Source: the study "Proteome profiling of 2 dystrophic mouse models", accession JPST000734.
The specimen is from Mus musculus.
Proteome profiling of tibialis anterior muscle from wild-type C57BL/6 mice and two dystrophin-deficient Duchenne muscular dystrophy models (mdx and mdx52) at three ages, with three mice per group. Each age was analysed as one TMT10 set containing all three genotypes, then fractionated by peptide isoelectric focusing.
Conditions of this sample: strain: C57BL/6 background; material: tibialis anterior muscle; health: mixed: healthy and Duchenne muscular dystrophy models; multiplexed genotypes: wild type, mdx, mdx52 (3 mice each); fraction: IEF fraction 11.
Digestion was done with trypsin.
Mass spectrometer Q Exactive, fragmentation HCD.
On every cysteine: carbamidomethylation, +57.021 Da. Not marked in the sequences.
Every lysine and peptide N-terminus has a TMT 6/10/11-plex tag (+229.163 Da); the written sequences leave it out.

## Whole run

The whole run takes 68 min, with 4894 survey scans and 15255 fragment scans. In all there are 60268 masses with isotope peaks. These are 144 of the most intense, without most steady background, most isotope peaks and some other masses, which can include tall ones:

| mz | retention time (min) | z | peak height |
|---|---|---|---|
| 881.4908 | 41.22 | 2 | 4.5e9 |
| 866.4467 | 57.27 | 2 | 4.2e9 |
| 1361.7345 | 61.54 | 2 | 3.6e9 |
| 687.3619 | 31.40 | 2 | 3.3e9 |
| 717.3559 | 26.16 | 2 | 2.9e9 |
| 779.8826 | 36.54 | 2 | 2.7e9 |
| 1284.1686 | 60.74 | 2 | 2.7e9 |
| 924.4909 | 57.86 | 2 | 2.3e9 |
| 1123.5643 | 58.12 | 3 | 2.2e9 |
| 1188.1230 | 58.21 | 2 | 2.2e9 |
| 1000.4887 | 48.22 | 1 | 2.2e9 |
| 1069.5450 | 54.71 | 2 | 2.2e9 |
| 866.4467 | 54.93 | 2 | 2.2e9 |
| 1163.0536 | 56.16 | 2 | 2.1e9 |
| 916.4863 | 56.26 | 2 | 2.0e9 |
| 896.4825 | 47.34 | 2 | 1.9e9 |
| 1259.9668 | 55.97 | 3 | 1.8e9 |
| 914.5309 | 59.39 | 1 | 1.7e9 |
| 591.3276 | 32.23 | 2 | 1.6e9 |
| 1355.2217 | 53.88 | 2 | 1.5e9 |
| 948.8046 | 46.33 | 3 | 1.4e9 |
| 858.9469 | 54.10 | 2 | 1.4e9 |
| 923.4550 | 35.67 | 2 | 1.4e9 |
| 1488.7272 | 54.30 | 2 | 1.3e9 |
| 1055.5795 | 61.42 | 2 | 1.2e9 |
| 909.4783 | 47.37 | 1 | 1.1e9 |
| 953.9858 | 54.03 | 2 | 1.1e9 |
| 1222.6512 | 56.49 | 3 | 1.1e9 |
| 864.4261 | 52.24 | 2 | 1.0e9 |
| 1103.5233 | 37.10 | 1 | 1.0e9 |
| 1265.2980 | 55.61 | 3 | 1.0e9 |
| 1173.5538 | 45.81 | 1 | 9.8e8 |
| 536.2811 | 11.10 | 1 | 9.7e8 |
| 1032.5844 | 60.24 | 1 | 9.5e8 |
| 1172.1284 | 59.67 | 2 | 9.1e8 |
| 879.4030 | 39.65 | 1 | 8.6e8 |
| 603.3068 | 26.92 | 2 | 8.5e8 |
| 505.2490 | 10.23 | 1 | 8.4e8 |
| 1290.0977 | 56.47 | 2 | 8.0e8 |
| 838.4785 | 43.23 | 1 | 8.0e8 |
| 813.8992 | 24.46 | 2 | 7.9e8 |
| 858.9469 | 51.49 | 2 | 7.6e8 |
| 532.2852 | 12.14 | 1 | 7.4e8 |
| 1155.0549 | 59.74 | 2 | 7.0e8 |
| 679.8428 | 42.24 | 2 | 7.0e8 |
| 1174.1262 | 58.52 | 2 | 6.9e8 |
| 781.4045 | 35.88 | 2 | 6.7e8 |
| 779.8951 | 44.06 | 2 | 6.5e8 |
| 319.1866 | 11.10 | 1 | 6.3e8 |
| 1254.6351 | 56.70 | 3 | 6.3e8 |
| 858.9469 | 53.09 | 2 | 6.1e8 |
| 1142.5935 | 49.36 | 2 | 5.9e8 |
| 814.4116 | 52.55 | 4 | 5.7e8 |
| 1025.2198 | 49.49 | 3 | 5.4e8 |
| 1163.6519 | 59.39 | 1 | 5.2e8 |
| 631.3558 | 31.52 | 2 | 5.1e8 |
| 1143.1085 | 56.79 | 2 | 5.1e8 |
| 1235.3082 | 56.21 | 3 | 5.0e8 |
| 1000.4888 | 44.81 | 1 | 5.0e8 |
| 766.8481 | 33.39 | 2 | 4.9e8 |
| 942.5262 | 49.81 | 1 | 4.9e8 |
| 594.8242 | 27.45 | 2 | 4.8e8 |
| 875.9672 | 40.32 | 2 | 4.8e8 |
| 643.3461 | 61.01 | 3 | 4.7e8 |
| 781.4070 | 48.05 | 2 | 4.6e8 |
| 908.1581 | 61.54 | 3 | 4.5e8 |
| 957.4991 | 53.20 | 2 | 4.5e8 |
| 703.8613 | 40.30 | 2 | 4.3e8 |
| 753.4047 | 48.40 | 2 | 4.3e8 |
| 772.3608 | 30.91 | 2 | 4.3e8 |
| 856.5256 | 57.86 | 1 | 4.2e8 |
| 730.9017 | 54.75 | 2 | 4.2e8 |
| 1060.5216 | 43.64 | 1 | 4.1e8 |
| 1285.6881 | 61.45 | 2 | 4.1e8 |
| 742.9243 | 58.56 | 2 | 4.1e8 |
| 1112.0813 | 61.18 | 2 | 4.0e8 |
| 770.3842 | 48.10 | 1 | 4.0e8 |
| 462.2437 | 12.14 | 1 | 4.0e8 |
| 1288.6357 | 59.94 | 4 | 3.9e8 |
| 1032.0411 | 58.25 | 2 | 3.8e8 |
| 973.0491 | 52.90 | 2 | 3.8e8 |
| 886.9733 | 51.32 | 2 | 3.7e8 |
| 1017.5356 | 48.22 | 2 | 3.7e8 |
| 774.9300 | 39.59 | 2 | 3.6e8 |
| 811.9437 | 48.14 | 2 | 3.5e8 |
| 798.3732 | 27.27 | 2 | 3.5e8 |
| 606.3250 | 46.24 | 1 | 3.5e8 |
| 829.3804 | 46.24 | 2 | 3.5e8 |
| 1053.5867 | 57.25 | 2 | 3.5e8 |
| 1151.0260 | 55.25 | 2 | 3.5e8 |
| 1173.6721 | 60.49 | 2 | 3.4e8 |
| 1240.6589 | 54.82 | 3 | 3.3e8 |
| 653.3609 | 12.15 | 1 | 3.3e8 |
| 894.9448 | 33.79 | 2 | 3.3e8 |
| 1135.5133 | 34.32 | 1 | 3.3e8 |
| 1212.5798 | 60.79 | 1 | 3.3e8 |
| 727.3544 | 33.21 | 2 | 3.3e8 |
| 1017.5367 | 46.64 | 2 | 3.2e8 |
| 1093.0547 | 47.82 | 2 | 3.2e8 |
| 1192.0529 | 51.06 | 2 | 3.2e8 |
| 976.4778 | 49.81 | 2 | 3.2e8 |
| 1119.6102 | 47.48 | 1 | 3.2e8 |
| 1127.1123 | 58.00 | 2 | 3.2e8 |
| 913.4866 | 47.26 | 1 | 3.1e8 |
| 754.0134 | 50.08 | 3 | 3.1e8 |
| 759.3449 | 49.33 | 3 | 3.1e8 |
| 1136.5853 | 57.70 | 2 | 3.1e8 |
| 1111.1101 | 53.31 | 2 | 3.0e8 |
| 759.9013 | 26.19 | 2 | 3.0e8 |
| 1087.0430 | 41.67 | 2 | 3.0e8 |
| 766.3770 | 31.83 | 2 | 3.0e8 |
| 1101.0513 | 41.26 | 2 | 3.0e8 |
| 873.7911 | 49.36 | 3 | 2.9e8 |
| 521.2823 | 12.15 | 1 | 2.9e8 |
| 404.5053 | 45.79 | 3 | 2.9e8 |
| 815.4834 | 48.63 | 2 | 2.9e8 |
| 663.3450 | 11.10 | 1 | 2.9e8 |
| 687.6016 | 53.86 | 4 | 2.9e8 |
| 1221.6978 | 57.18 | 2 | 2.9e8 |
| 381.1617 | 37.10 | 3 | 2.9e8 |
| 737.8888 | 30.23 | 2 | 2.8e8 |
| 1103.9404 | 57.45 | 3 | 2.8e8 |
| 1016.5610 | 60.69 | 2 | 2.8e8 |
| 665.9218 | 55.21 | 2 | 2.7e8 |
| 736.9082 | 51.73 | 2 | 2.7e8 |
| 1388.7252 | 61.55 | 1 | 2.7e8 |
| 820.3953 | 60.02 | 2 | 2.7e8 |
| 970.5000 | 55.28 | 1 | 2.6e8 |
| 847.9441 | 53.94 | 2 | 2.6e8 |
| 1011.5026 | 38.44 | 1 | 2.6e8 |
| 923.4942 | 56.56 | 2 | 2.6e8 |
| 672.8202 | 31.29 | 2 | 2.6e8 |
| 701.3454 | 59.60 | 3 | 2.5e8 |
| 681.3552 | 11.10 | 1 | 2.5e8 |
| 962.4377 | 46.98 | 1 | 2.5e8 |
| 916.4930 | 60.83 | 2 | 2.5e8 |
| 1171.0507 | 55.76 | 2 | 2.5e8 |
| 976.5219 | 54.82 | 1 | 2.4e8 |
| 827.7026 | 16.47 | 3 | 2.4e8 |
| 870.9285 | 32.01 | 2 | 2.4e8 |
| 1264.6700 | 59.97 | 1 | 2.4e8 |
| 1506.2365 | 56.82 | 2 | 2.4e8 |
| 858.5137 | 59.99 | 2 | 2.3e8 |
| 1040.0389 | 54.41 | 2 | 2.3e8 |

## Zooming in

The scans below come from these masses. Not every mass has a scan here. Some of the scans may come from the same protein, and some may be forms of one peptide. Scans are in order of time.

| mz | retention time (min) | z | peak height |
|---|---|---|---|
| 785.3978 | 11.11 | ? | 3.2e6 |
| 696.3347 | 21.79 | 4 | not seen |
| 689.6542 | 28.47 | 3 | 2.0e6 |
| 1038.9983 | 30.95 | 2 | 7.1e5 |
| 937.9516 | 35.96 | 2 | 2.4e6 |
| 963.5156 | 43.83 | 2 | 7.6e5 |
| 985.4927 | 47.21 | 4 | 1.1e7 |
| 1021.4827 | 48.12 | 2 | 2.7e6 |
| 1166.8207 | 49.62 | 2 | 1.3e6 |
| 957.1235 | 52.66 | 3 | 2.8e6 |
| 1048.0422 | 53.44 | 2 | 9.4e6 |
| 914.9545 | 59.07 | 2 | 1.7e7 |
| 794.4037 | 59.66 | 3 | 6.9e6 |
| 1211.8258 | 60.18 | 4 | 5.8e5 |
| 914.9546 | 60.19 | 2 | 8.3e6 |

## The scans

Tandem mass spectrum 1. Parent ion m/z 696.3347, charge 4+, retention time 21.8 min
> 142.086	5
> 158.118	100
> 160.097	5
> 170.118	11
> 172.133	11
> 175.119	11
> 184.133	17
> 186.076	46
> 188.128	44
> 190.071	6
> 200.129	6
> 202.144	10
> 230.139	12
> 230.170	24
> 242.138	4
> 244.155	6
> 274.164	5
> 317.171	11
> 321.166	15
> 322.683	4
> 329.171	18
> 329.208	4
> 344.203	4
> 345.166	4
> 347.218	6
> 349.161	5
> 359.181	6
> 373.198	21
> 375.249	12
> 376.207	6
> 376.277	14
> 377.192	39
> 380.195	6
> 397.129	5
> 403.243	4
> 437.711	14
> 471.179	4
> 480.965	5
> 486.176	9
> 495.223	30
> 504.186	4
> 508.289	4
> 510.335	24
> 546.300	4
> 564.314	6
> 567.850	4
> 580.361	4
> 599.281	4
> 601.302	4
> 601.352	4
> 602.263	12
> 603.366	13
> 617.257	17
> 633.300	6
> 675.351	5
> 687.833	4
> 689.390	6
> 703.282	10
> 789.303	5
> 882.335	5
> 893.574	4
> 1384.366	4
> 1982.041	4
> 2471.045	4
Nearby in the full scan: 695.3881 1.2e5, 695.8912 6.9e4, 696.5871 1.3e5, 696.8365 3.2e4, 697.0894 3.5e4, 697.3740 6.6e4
Peptide matches:
  E[Methyl]RDDDDEDGDGDADGATGKK, 60%
  ERD[Methyl]DDDEDGDGDADGATGKK, 15%
  ER[Methyl]DDDDEDGDGDADGATGKK, 10%
Explained peaks (first sequence): 230.170 intact tag, 322.683 b3++, 376.277 y1, 380.195 b4++, 437.711 b5++, 495.223 b6++, 510.335 y6++, 567.850 y7++, 603.366 y8++, 617.257 b8++, 689.390 y10++, 703.282 b10++, 789.303 b12++, 882.335 b14++

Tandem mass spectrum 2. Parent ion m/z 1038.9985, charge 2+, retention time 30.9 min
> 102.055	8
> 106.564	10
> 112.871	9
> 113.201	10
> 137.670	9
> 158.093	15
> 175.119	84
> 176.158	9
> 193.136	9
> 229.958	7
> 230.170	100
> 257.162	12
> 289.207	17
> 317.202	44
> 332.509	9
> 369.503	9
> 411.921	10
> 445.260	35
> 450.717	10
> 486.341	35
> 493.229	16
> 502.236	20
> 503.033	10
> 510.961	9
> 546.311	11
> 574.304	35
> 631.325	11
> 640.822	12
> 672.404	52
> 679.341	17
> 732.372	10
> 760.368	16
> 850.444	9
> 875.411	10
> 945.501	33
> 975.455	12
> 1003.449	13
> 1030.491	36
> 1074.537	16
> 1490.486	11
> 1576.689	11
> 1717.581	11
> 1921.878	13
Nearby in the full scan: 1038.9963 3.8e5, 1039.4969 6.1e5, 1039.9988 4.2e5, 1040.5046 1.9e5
Peptide matches:
  SQEGENEEGSEGELVVR, 99%
Explained peaks: 102.055 immonium E, 158.093 y1-NH3, 175.119 y1, 230.170 intact tag, 257.162 y2-NH3, 289.207 a1, 317.202 b1, 445.260 b2, 486.341 y4, 546.311 a3, 574.304 b3, 631.325 b4, 672.404 y6, 732.372 a5, 760.368 b5, 945.501 y9, 975.455 a7, 1003.449 b7, 1030.491 prec-NH3++, 1074.537 y10

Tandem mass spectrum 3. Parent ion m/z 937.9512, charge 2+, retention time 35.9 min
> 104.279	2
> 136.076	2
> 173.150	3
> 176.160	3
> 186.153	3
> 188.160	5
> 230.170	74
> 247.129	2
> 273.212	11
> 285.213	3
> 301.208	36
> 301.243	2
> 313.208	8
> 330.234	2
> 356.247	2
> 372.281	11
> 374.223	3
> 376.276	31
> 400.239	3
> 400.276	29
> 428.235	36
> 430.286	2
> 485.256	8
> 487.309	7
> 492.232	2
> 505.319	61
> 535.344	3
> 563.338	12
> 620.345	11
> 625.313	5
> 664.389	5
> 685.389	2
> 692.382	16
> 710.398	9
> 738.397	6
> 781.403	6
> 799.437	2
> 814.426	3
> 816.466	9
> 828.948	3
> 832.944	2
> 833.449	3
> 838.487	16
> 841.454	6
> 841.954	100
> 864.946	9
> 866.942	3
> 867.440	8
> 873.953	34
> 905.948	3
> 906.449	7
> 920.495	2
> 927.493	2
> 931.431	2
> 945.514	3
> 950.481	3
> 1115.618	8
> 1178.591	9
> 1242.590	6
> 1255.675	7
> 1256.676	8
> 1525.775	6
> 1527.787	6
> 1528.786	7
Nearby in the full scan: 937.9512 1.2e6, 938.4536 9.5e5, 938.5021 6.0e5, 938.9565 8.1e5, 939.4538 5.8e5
Peptide matches: no confident match

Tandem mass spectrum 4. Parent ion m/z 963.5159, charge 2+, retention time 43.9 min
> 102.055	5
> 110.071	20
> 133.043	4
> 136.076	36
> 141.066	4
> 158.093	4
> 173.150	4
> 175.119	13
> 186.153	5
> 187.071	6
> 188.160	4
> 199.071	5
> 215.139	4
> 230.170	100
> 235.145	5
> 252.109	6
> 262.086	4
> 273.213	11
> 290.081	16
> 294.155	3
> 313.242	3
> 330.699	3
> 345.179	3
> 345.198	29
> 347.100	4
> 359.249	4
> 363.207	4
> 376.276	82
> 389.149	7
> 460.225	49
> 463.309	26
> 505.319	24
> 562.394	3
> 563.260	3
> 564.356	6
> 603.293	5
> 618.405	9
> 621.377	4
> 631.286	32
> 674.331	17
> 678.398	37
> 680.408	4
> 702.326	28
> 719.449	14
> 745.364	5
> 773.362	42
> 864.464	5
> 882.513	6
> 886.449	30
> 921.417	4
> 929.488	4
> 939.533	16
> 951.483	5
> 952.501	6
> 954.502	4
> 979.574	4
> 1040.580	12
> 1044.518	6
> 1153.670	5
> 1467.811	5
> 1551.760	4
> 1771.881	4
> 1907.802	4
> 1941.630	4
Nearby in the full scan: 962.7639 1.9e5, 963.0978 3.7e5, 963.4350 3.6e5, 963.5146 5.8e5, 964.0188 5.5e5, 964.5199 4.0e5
Peptide matches:
  DDGNAAITGYTIQ[Deamidated]K, 99%
Explained peaks: 136.076 immonium Y, 215.139 int IT, 230.170 intact tag, 345.198 b1, 359.249 y1-NH3, 376.276 y1, 460.225 b2, 505.319 y2, 603.293 a4, 618.405 y3, 631.286 b4, 674.331 a5, 702.326 b5, 719.449 y4, 745.364 a6, 773.362 b6, 882.513 y5, 886.449 b7, 939.533 y6, 954.502 prec-H2O++, 1040.580 y7, 1044.518 b9, 1153.670 y8

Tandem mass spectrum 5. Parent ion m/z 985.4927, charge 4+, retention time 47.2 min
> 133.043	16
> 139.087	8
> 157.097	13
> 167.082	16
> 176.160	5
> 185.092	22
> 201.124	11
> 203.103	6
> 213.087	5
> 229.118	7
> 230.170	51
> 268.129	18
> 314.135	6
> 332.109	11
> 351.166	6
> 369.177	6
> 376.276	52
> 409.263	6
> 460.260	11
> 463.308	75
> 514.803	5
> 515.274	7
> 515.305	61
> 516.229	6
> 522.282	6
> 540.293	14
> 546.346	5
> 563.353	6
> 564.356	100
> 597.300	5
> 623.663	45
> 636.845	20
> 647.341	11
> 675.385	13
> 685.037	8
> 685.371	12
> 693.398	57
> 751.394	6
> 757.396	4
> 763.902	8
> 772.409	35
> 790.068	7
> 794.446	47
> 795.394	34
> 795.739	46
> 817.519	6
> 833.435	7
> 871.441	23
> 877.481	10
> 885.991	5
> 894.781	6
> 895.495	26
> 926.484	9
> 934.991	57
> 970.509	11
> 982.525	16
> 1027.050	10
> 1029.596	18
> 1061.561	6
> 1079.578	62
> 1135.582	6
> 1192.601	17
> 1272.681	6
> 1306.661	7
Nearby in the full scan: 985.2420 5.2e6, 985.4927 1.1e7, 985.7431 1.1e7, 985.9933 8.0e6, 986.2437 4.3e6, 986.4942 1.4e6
Peptide matches:
  TEKPDQDRDPIDALSEDLDSCPSTTETSK as its M+1 isotope, 99%
Explained peaks: 133.043 immonium C(cam), 157.097 int PS-CO, 167.082 int PS-H2O, 185.092 int PS, 201.124 int LS, 203.103 int TT, 213.087 int PD, 229.118 int ID, 230.170 intact tag, 332.109 int SED, 376.276 y1, 409.263 b3++, 460.260 b2, 463.308 y2, 515.274 b9+++, 515.305 b5++, 516.229 int PSTTE, 540.293 y8++, 546.346 y3-H2O, 564.356 y3, 623.663 b12+++, 636.845 b7++, 647.341 b13+++, 675.385 y4-H2O, 685.037 b14+++, 685.371 b14+++ iso1, 693.398 y4, 763.902 b9-NH3++, 772.409 b9++, 794.446 y5, 817.519 b3, 871.441 b19+++, 877.481 b11++, 895.495 y6, 926.484 b12-NH3++, 934.991 b12++, 970.509 b13++, 982.525 y7, 1027.050 b14++, 1029.596 b5, 1061.561 y8-H2O, 1079.578 y8, 1192.601 b17++, 1272.681 b7, 1306.661 b19++

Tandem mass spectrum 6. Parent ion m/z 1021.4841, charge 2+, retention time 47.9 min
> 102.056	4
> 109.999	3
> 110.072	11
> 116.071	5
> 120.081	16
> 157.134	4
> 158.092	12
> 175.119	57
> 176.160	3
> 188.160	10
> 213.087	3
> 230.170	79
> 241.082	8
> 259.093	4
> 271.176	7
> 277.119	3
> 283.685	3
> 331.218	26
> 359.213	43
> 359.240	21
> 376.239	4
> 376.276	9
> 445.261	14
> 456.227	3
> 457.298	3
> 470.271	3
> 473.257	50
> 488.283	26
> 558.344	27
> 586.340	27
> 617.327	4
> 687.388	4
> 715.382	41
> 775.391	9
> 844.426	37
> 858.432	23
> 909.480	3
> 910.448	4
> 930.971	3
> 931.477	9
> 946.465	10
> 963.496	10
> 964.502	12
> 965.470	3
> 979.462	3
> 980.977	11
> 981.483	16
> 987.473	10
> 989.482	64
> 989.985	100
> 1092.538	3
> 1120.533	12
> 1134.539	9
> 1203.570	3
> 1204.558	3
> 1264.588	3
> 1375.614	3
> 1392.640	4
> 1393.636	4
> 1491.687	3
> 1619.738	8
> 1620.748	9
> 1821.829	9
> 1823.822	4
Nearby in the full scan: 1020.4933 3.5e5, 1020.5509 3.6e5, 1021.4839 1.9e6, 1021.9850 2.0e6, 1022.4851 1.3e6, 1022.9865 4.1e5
Peptide matches:
  ENIEEFEM[Oxidation]GTEEAIR, 99%
Explained peaks: 102.056 immonium E, 120.081 immonium F, 158.092 y1-NH3, 175.119 y1, 230.170 intact tag, 241.082 int EE-H2O, 259.093 int EE, 271.176 y2-NH3, 277.119 int EF, 331.218 a1, 359.213 b1, 359.240 y3, 445.261 a2, 456.227 b2-NH3, 470.271 y4-H2O, 473.257 b2, 488.283 y4, 558.344 a3, 586.340 b3, 617.327 y5, 687.388 a4, 715.382 b4, 775.391 y7, 844.426 b5, 858.432 y8-CH4SO, 987.473 y9-CH4SO, 989.482 prec-CH4SO++, 989.985 prec-CH4SO++ iso1, 1092.538 a7, 1120.533 b7, 1134.539 y10-CH4SO, 1203.570 b8-CH4SO, 1619.738 b12-CH4SO, 1620.748 b12-CH4SO iso1

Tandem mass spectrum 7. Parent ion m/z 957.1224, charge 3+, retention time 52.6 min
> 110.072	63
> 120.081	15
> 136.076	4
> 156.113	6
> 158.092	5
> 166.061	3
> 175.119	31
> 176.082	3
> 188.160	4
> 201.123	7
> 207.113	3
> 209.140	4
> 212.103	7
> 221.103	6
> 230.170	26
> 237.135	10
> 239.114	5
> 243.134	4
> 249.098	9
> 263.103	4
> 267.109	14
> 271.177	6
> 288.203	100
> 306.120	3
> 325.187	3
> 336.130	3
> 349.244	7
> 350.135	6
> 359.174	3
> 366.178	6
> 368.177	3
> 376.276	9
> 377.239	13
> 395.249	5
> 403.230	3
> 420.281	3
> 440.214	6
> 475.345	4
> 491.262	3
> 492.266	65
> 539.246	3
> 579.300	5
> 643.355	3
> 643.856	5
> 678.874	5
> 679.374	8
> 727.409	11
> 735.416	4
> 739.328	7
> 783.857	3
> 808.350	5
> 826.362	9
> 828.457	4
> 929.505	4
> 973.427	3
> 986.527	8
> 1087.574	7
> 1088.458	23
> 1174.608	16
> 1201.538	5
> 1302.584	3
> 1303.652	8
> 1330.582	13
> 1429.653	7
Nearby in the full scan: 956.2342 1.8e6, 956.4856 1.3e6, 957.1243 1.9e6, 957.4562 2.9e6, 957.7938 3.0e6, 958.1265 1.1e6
Peptide matches:
  FDSCSFDLEVHESTGTTPNIDIR, 99%
Explained peaks: 110.072 immonium H, 120.081 immonium F, 158.092 y1-NH3, 175.119 y1, 209.140 int VH-CO, 212.103 int PN, 230.170 intact tag, 237.135 int VH, 239.114 int HE-CO, 243.134 int LE, 249.098 int HE-H2O, 263.103 int FD, 267.109 int HE, 271.177 y2-NH3, 288.203 y2, 325.187 int PNI, 349.244 a1, 350.135 int SFD, 366.178 int EVH, 377.239 b1, 403.230 y3, 440.214 int PNID, 492.266 b2, 579.300 b3, 727.409 y6, 739.328 b4, 783.857 b11++, 808.350 b5-H2O, 826.362 b5, 828.457 y7, 929.505 y8, 973.427 b6, 986.527 y9, 1087.574 y10, 1088.458 b7, 1174.608 y11, 1201.538 b8, 1302.584 a9, 1303.652 y12, 1330.582 b9, 1429.653 b10

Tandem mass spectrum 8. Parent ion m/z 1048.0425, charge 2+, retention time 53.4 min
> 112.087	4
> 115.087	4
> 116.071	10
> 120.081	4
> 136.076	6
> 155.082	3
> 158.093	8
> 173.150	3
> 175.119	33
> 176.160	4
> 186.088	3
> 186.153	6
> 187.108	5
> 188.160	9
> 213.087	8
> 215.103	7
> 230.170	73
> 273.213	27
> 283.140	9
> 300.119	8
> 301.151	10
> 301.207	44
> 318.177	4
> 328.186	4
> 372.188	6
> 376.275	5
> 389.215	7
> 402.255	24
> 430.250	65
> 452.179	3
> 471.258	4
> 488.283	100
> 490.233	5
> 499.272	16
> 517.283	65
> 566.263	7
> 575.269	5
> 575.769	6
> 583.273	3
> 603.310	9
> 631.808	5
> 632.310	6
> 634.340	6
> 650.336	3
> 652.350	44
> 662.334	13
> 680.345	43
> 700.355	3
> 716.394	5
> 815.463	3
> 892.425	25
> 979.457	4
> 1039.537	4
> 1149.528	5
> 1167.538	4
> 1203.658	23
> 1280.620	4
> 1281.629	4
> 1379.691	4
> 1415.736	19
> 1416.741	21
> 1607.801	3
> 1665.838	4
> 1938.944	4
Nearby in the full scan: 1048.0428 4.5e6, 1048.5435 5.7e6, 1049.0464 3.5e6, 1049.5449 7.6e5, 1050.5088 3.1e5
Peptide matches:
  AESYPDSSTLVIDVAE[Methyl]R, 90%
Explained peaks: 112.087 immonium R-NH3, 136.076 immonium Y, 158.093 y1-NH3, 175.119 y1, 187.108 int DV-CO, 213.087 int PD, 215.103 int DV, 230.170 intact tag, 273.213 a1, 300.119 int PDS, 301.151 y2-NH3, 301.207 b1, 318.177 y2, 328.186 int VID, 372.188 y3-NH3, 389.215 y3, 402.255 a2, 430.250 b2, 471.258 y4-NH3, 488.283 y4, 499.272 b3-H2O, 517.283 b3, 603.310 y5, 652.350 a4, 662.334 b4-H2O, 680.345 b4, 716.394 y6, 815.463 y7, 892.425 b6, 979.457 b7, 1039.537 prec-NH3++, 1149.528 b9-H2O, 1167.538 b9, 1203.658 y11, 1280.620 b10, 1281.629 b10 iso1, 1379.691 b11, 1415.736 y13, 1416.741 y13 iso1, 1607.801 b13, 1665.838 y15

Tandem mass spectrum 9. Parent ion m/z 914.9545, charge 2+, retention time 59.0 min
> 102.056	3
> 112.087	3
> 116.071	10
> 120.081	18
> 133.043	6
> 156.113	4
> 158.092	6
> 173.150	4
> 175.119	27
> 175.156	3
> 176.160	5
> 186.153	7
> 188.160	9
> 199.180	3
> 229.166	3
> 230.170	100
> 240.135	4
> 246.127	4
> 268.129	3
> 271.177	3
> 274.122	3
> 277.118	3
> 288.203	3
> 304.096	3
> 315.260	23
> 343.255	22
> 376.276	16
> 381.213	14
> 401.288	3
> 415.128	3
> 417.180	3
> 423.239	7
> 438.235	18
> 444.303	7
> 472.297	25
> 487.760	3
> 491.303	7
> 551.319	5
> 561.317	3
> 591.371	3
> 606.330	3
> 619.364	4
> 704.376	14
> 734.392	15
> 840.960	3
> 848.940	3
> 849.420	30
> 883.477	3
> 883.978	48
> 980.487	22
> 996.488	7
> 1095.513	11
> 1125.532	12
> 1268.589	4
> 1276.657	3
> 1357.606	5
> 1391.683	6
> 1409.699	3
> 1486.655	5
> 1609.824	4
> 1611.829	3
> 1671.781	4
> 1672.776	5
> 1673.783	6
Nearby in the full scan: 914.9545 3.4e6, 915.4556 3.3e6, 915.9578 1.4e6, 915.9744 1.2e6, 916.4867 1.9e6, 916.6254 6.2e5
Peptide matches:
  IEFDDFEE[Methyl]CLLR, 90%
Explained peaks: 102.056 immonium E, 112.087 immonium R-NH3, 120.081 immonium F, 133.043 immonium C(cam), 158.092 y1-NH3, 175.119 y1, 230.170 intact tag, 246.127 int CL-CO, 271.177 y2-NH3, 274.122 int CL, 277.118 int EF, 288.203 y2, 304.096 int E[Methyl]C, 315.260 a1, 343.255 b1, 401.288 y3, 417.180 int E[Methyl]CL, 444.303 a2, 472.297 b2, 561.317 y4, 591.371 a3, 619.364 b3, 704.376 y5, 734.392 b4, 849.420 b5, 980.487 y7, 996.488 b6, 1095.513 y8, 1125.532 b7, 1268.589 b8, 1357.606 y10, 1486.655 y11

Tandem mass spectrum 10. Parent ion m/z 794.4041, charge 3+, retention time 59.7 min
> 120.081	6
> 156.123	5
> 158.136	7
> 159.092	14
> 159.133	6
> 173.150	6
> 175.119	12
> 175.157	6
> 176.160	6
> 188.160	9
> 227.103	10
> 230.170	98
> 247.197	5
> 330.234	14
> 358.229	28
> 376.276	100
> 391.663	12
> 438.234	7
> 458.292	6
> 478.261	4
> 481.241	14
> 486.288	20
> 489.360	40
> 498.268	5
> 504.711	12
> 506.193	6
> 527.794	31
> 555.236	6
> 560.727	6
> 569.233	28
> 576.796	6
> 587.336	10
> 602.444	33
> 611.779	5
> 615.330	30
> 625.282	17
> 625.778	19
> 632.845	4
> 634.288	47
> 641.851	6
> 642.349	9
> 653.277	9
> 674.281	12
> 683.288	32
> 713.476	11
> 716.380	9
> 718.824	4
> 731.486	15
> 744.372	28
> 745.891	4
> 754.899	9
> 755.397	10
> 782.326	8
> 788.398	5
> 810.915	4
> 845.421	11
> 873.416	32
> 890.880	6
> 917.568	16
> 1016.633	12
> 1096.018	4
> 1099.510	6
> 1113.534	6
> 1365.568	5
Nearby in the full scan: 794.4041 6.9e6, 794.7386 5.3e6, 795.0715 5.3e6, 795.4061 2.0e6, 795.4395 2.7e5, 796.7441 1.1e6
Peptide matches: no reliable match

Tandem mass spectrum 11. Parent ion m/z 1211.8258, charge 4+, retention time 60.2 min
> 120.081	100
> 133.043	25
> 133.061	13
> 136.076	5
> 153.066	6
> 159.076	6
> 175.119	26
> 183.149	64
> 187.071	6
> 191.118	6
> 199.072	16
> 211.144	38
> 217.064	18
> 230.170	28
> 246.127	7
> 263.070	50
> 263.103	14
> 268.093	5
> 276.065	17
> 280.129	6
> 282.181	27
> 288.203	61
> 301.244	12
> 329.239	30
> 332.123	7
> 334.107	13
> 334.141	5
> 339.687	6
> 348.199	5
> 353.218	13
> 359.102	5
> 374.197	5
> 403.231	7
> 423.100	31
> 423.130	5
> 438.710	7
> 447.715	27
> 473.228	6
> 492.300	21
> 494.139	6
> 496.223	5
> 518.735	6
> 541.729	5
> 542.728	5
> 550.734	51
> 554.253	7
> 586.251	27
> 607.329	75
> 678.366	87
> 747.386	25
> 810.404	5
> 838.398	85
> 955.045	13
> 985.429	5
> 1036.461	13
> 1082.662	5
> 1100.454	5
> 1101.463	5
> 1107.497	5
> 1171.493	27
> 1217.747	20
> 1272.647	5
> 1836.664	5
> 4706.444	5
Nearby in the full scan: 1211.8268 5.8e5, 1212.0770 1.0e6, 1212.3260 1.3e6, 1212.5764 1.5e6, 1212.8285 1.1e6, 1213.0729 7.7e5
Peptide matches:
  VYDACM[Oxidation]DAFDCLPLAALM[Oxidation]NQQFLCVHGGLSPEINTLDDIR, 90%
Explained peaks: 120.081 immonium F, 133.043 immonium C(cam), 136.076 immonium Y, 159.076 int DA-CO, 175.119 y1, 183.149 int LP-CO, 187.071 int DA, 211.144 int LP, 230.170 intact tag, 263.070 int M[Oxidation]D, 263.103 int FD, 276.065 int DC, 282.181 int PLA, 288.203 y2, 301.244 a1, 329.239 b1, 334.107 int M[Oxidation]DA, 334.141 int DAF, 353.218 int PLAA, 403.231 y3, 423.100 int CM[Oxidation]D, 492.300 b2, 494.139 int DACM[Oxidation], 607.329 b3, 678.366 b4, 810.404 y15-NH3++, 838.398 b5, 985.429 b6, 1036.461 b7-CH4SO, 1100.454 b7, 1101.463 b7 iso1, 1107.497 b8-CH4SO, 1171.493 b8, 1272.647 y11

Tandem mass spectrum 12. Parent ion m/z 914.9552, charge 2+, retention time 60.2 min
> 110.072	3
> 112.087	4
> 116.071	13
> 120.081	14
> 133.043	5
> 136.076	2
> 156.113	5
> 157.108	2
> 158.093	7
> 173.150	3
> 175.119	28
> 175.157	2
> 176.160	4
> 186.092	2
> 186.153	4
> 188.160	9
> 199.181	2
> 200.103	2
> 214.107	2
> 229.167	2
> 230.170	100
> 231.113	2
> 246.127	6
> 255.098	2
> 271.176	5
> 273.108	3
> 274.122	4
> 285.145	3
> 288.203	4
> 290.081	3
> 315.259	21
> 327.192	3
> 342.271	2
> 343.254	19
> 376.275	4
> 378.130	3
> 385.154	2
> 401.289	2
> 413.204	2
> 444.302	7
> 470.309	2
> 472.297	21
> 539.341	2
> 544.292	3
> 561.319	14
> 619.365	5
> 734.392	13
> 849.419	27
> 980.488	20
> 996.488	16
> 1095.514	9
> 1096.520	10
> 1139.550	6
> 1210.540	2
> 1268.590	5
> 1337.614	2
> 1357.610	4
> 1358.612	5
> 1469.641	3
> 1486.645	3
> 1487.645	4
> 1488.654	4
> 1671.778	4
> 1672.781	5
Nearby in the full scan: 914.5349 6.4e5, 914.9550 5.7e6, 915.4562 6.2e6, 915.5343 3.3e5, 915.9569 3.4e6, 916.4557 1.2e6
The same precursor as scan 9. A modification may sit on another residue here, which would move the fragments between the two sites. The peaks in common include that scan's y1, y2, y3, y4, y7, y8, y10 and y11.
Peptide matches:
  IEFDDFE[Methyl]ECLLR, 85%
Explained peaks: 112.087 immonium R-NH3, 120.081 immonium F, 133.043 immonium C(cam), 157.108 y1-H2O, 158.093 y1-NH3, 175.119 y1, 230.170 intact tag, 246.127 int CL-CO, 255.098 int E[Methyl]E-H2O, 271.176 y2-NH3, 273.108 int E[Methyl]E, 274.122 int CL, 288.203 y2, 290.081 int EC, 315.259 a1, 343.254 b1, 378.130 int FDD, 401.289 y3, 444.302 a2, 472.297 b2, 544.292 y4-NH3, 561.319 y4, 619.365 b3, 734.392 b4, 849.419 b5, 980.488 y7, 996.488 b6, 1095.514 y8, 1096.520 y8 iso1, 1139.550 b7, 1210.540 y9, 1268.590 b8, 1357.610 y10, 1358.612 y10 iso1, 1486.645 y11, 1487.645 y11 iso1, 1488.654 y11 iso2

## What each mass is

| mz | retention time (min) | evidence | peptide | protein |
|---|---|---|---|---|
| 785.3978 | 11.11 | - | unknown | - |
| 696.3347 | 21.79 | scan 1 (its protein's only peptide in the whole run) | E[Methyl]RDDDDEDGDGDADGATGKK (site uncertain) | Metap2 (rests on one peptide) |
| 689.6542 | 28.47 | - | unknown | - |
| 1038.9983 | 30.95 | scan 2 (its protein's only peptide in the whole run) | SQEGENEEGSEGELVVR | Inpp5d (rests on one peptide) |
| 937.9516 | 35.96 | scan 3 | unknown | - |
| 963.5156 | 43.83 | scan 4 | DDGNAAITGYTIQ[Deamidated]K | Mybpc1 |
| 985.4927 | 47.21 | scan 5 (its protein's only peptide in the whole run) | TEKPDQDRDPIDALSEDLDSCPSTTETSK as its M+1 isotope | Cast (rests on one peptide) |
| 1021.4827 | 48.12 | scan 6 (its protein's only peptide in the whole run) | ENIEEFEM[Oxidation]GTEEAIR | Armc6 (rests on one peptide) |
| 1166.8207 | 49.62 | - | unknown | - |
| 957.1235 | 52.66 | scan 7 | FDSCSFDLEVHESTGTTPNIDIR | Mybpc1 |
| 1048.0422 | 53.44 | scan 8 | AESYPDSSTLVIDVAE[Methyl]R | Mybpc1 |
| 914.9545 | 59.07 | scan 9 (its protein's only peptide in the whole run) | IEFDDFEE[Methyl]CLLR | Ndufs5 (rests on one peptide) |
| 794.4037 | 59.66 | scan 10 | unknown | - |
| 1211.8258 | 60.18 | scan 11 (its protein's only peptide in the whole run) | VYDACM[Oxidation]DAFDCLPLAALM[Oxidation]NQQFLCVHGGLSPEINTLDDIR | Ppp3ca (rests on one peptide) |
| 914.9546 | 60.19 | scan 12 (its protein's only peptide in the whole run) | IEFDDFE[Methyl]ECLLR | Ndufs5 (rests on one peptide) |

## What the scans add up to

- Scans 4, 7 and 8: 3 peptides of Myosin-binding protein C, slow-type (Mybpc1, Q6P6L5). These scans cover residues 151-173, 576-592 and 940-953 of its 1124 residues.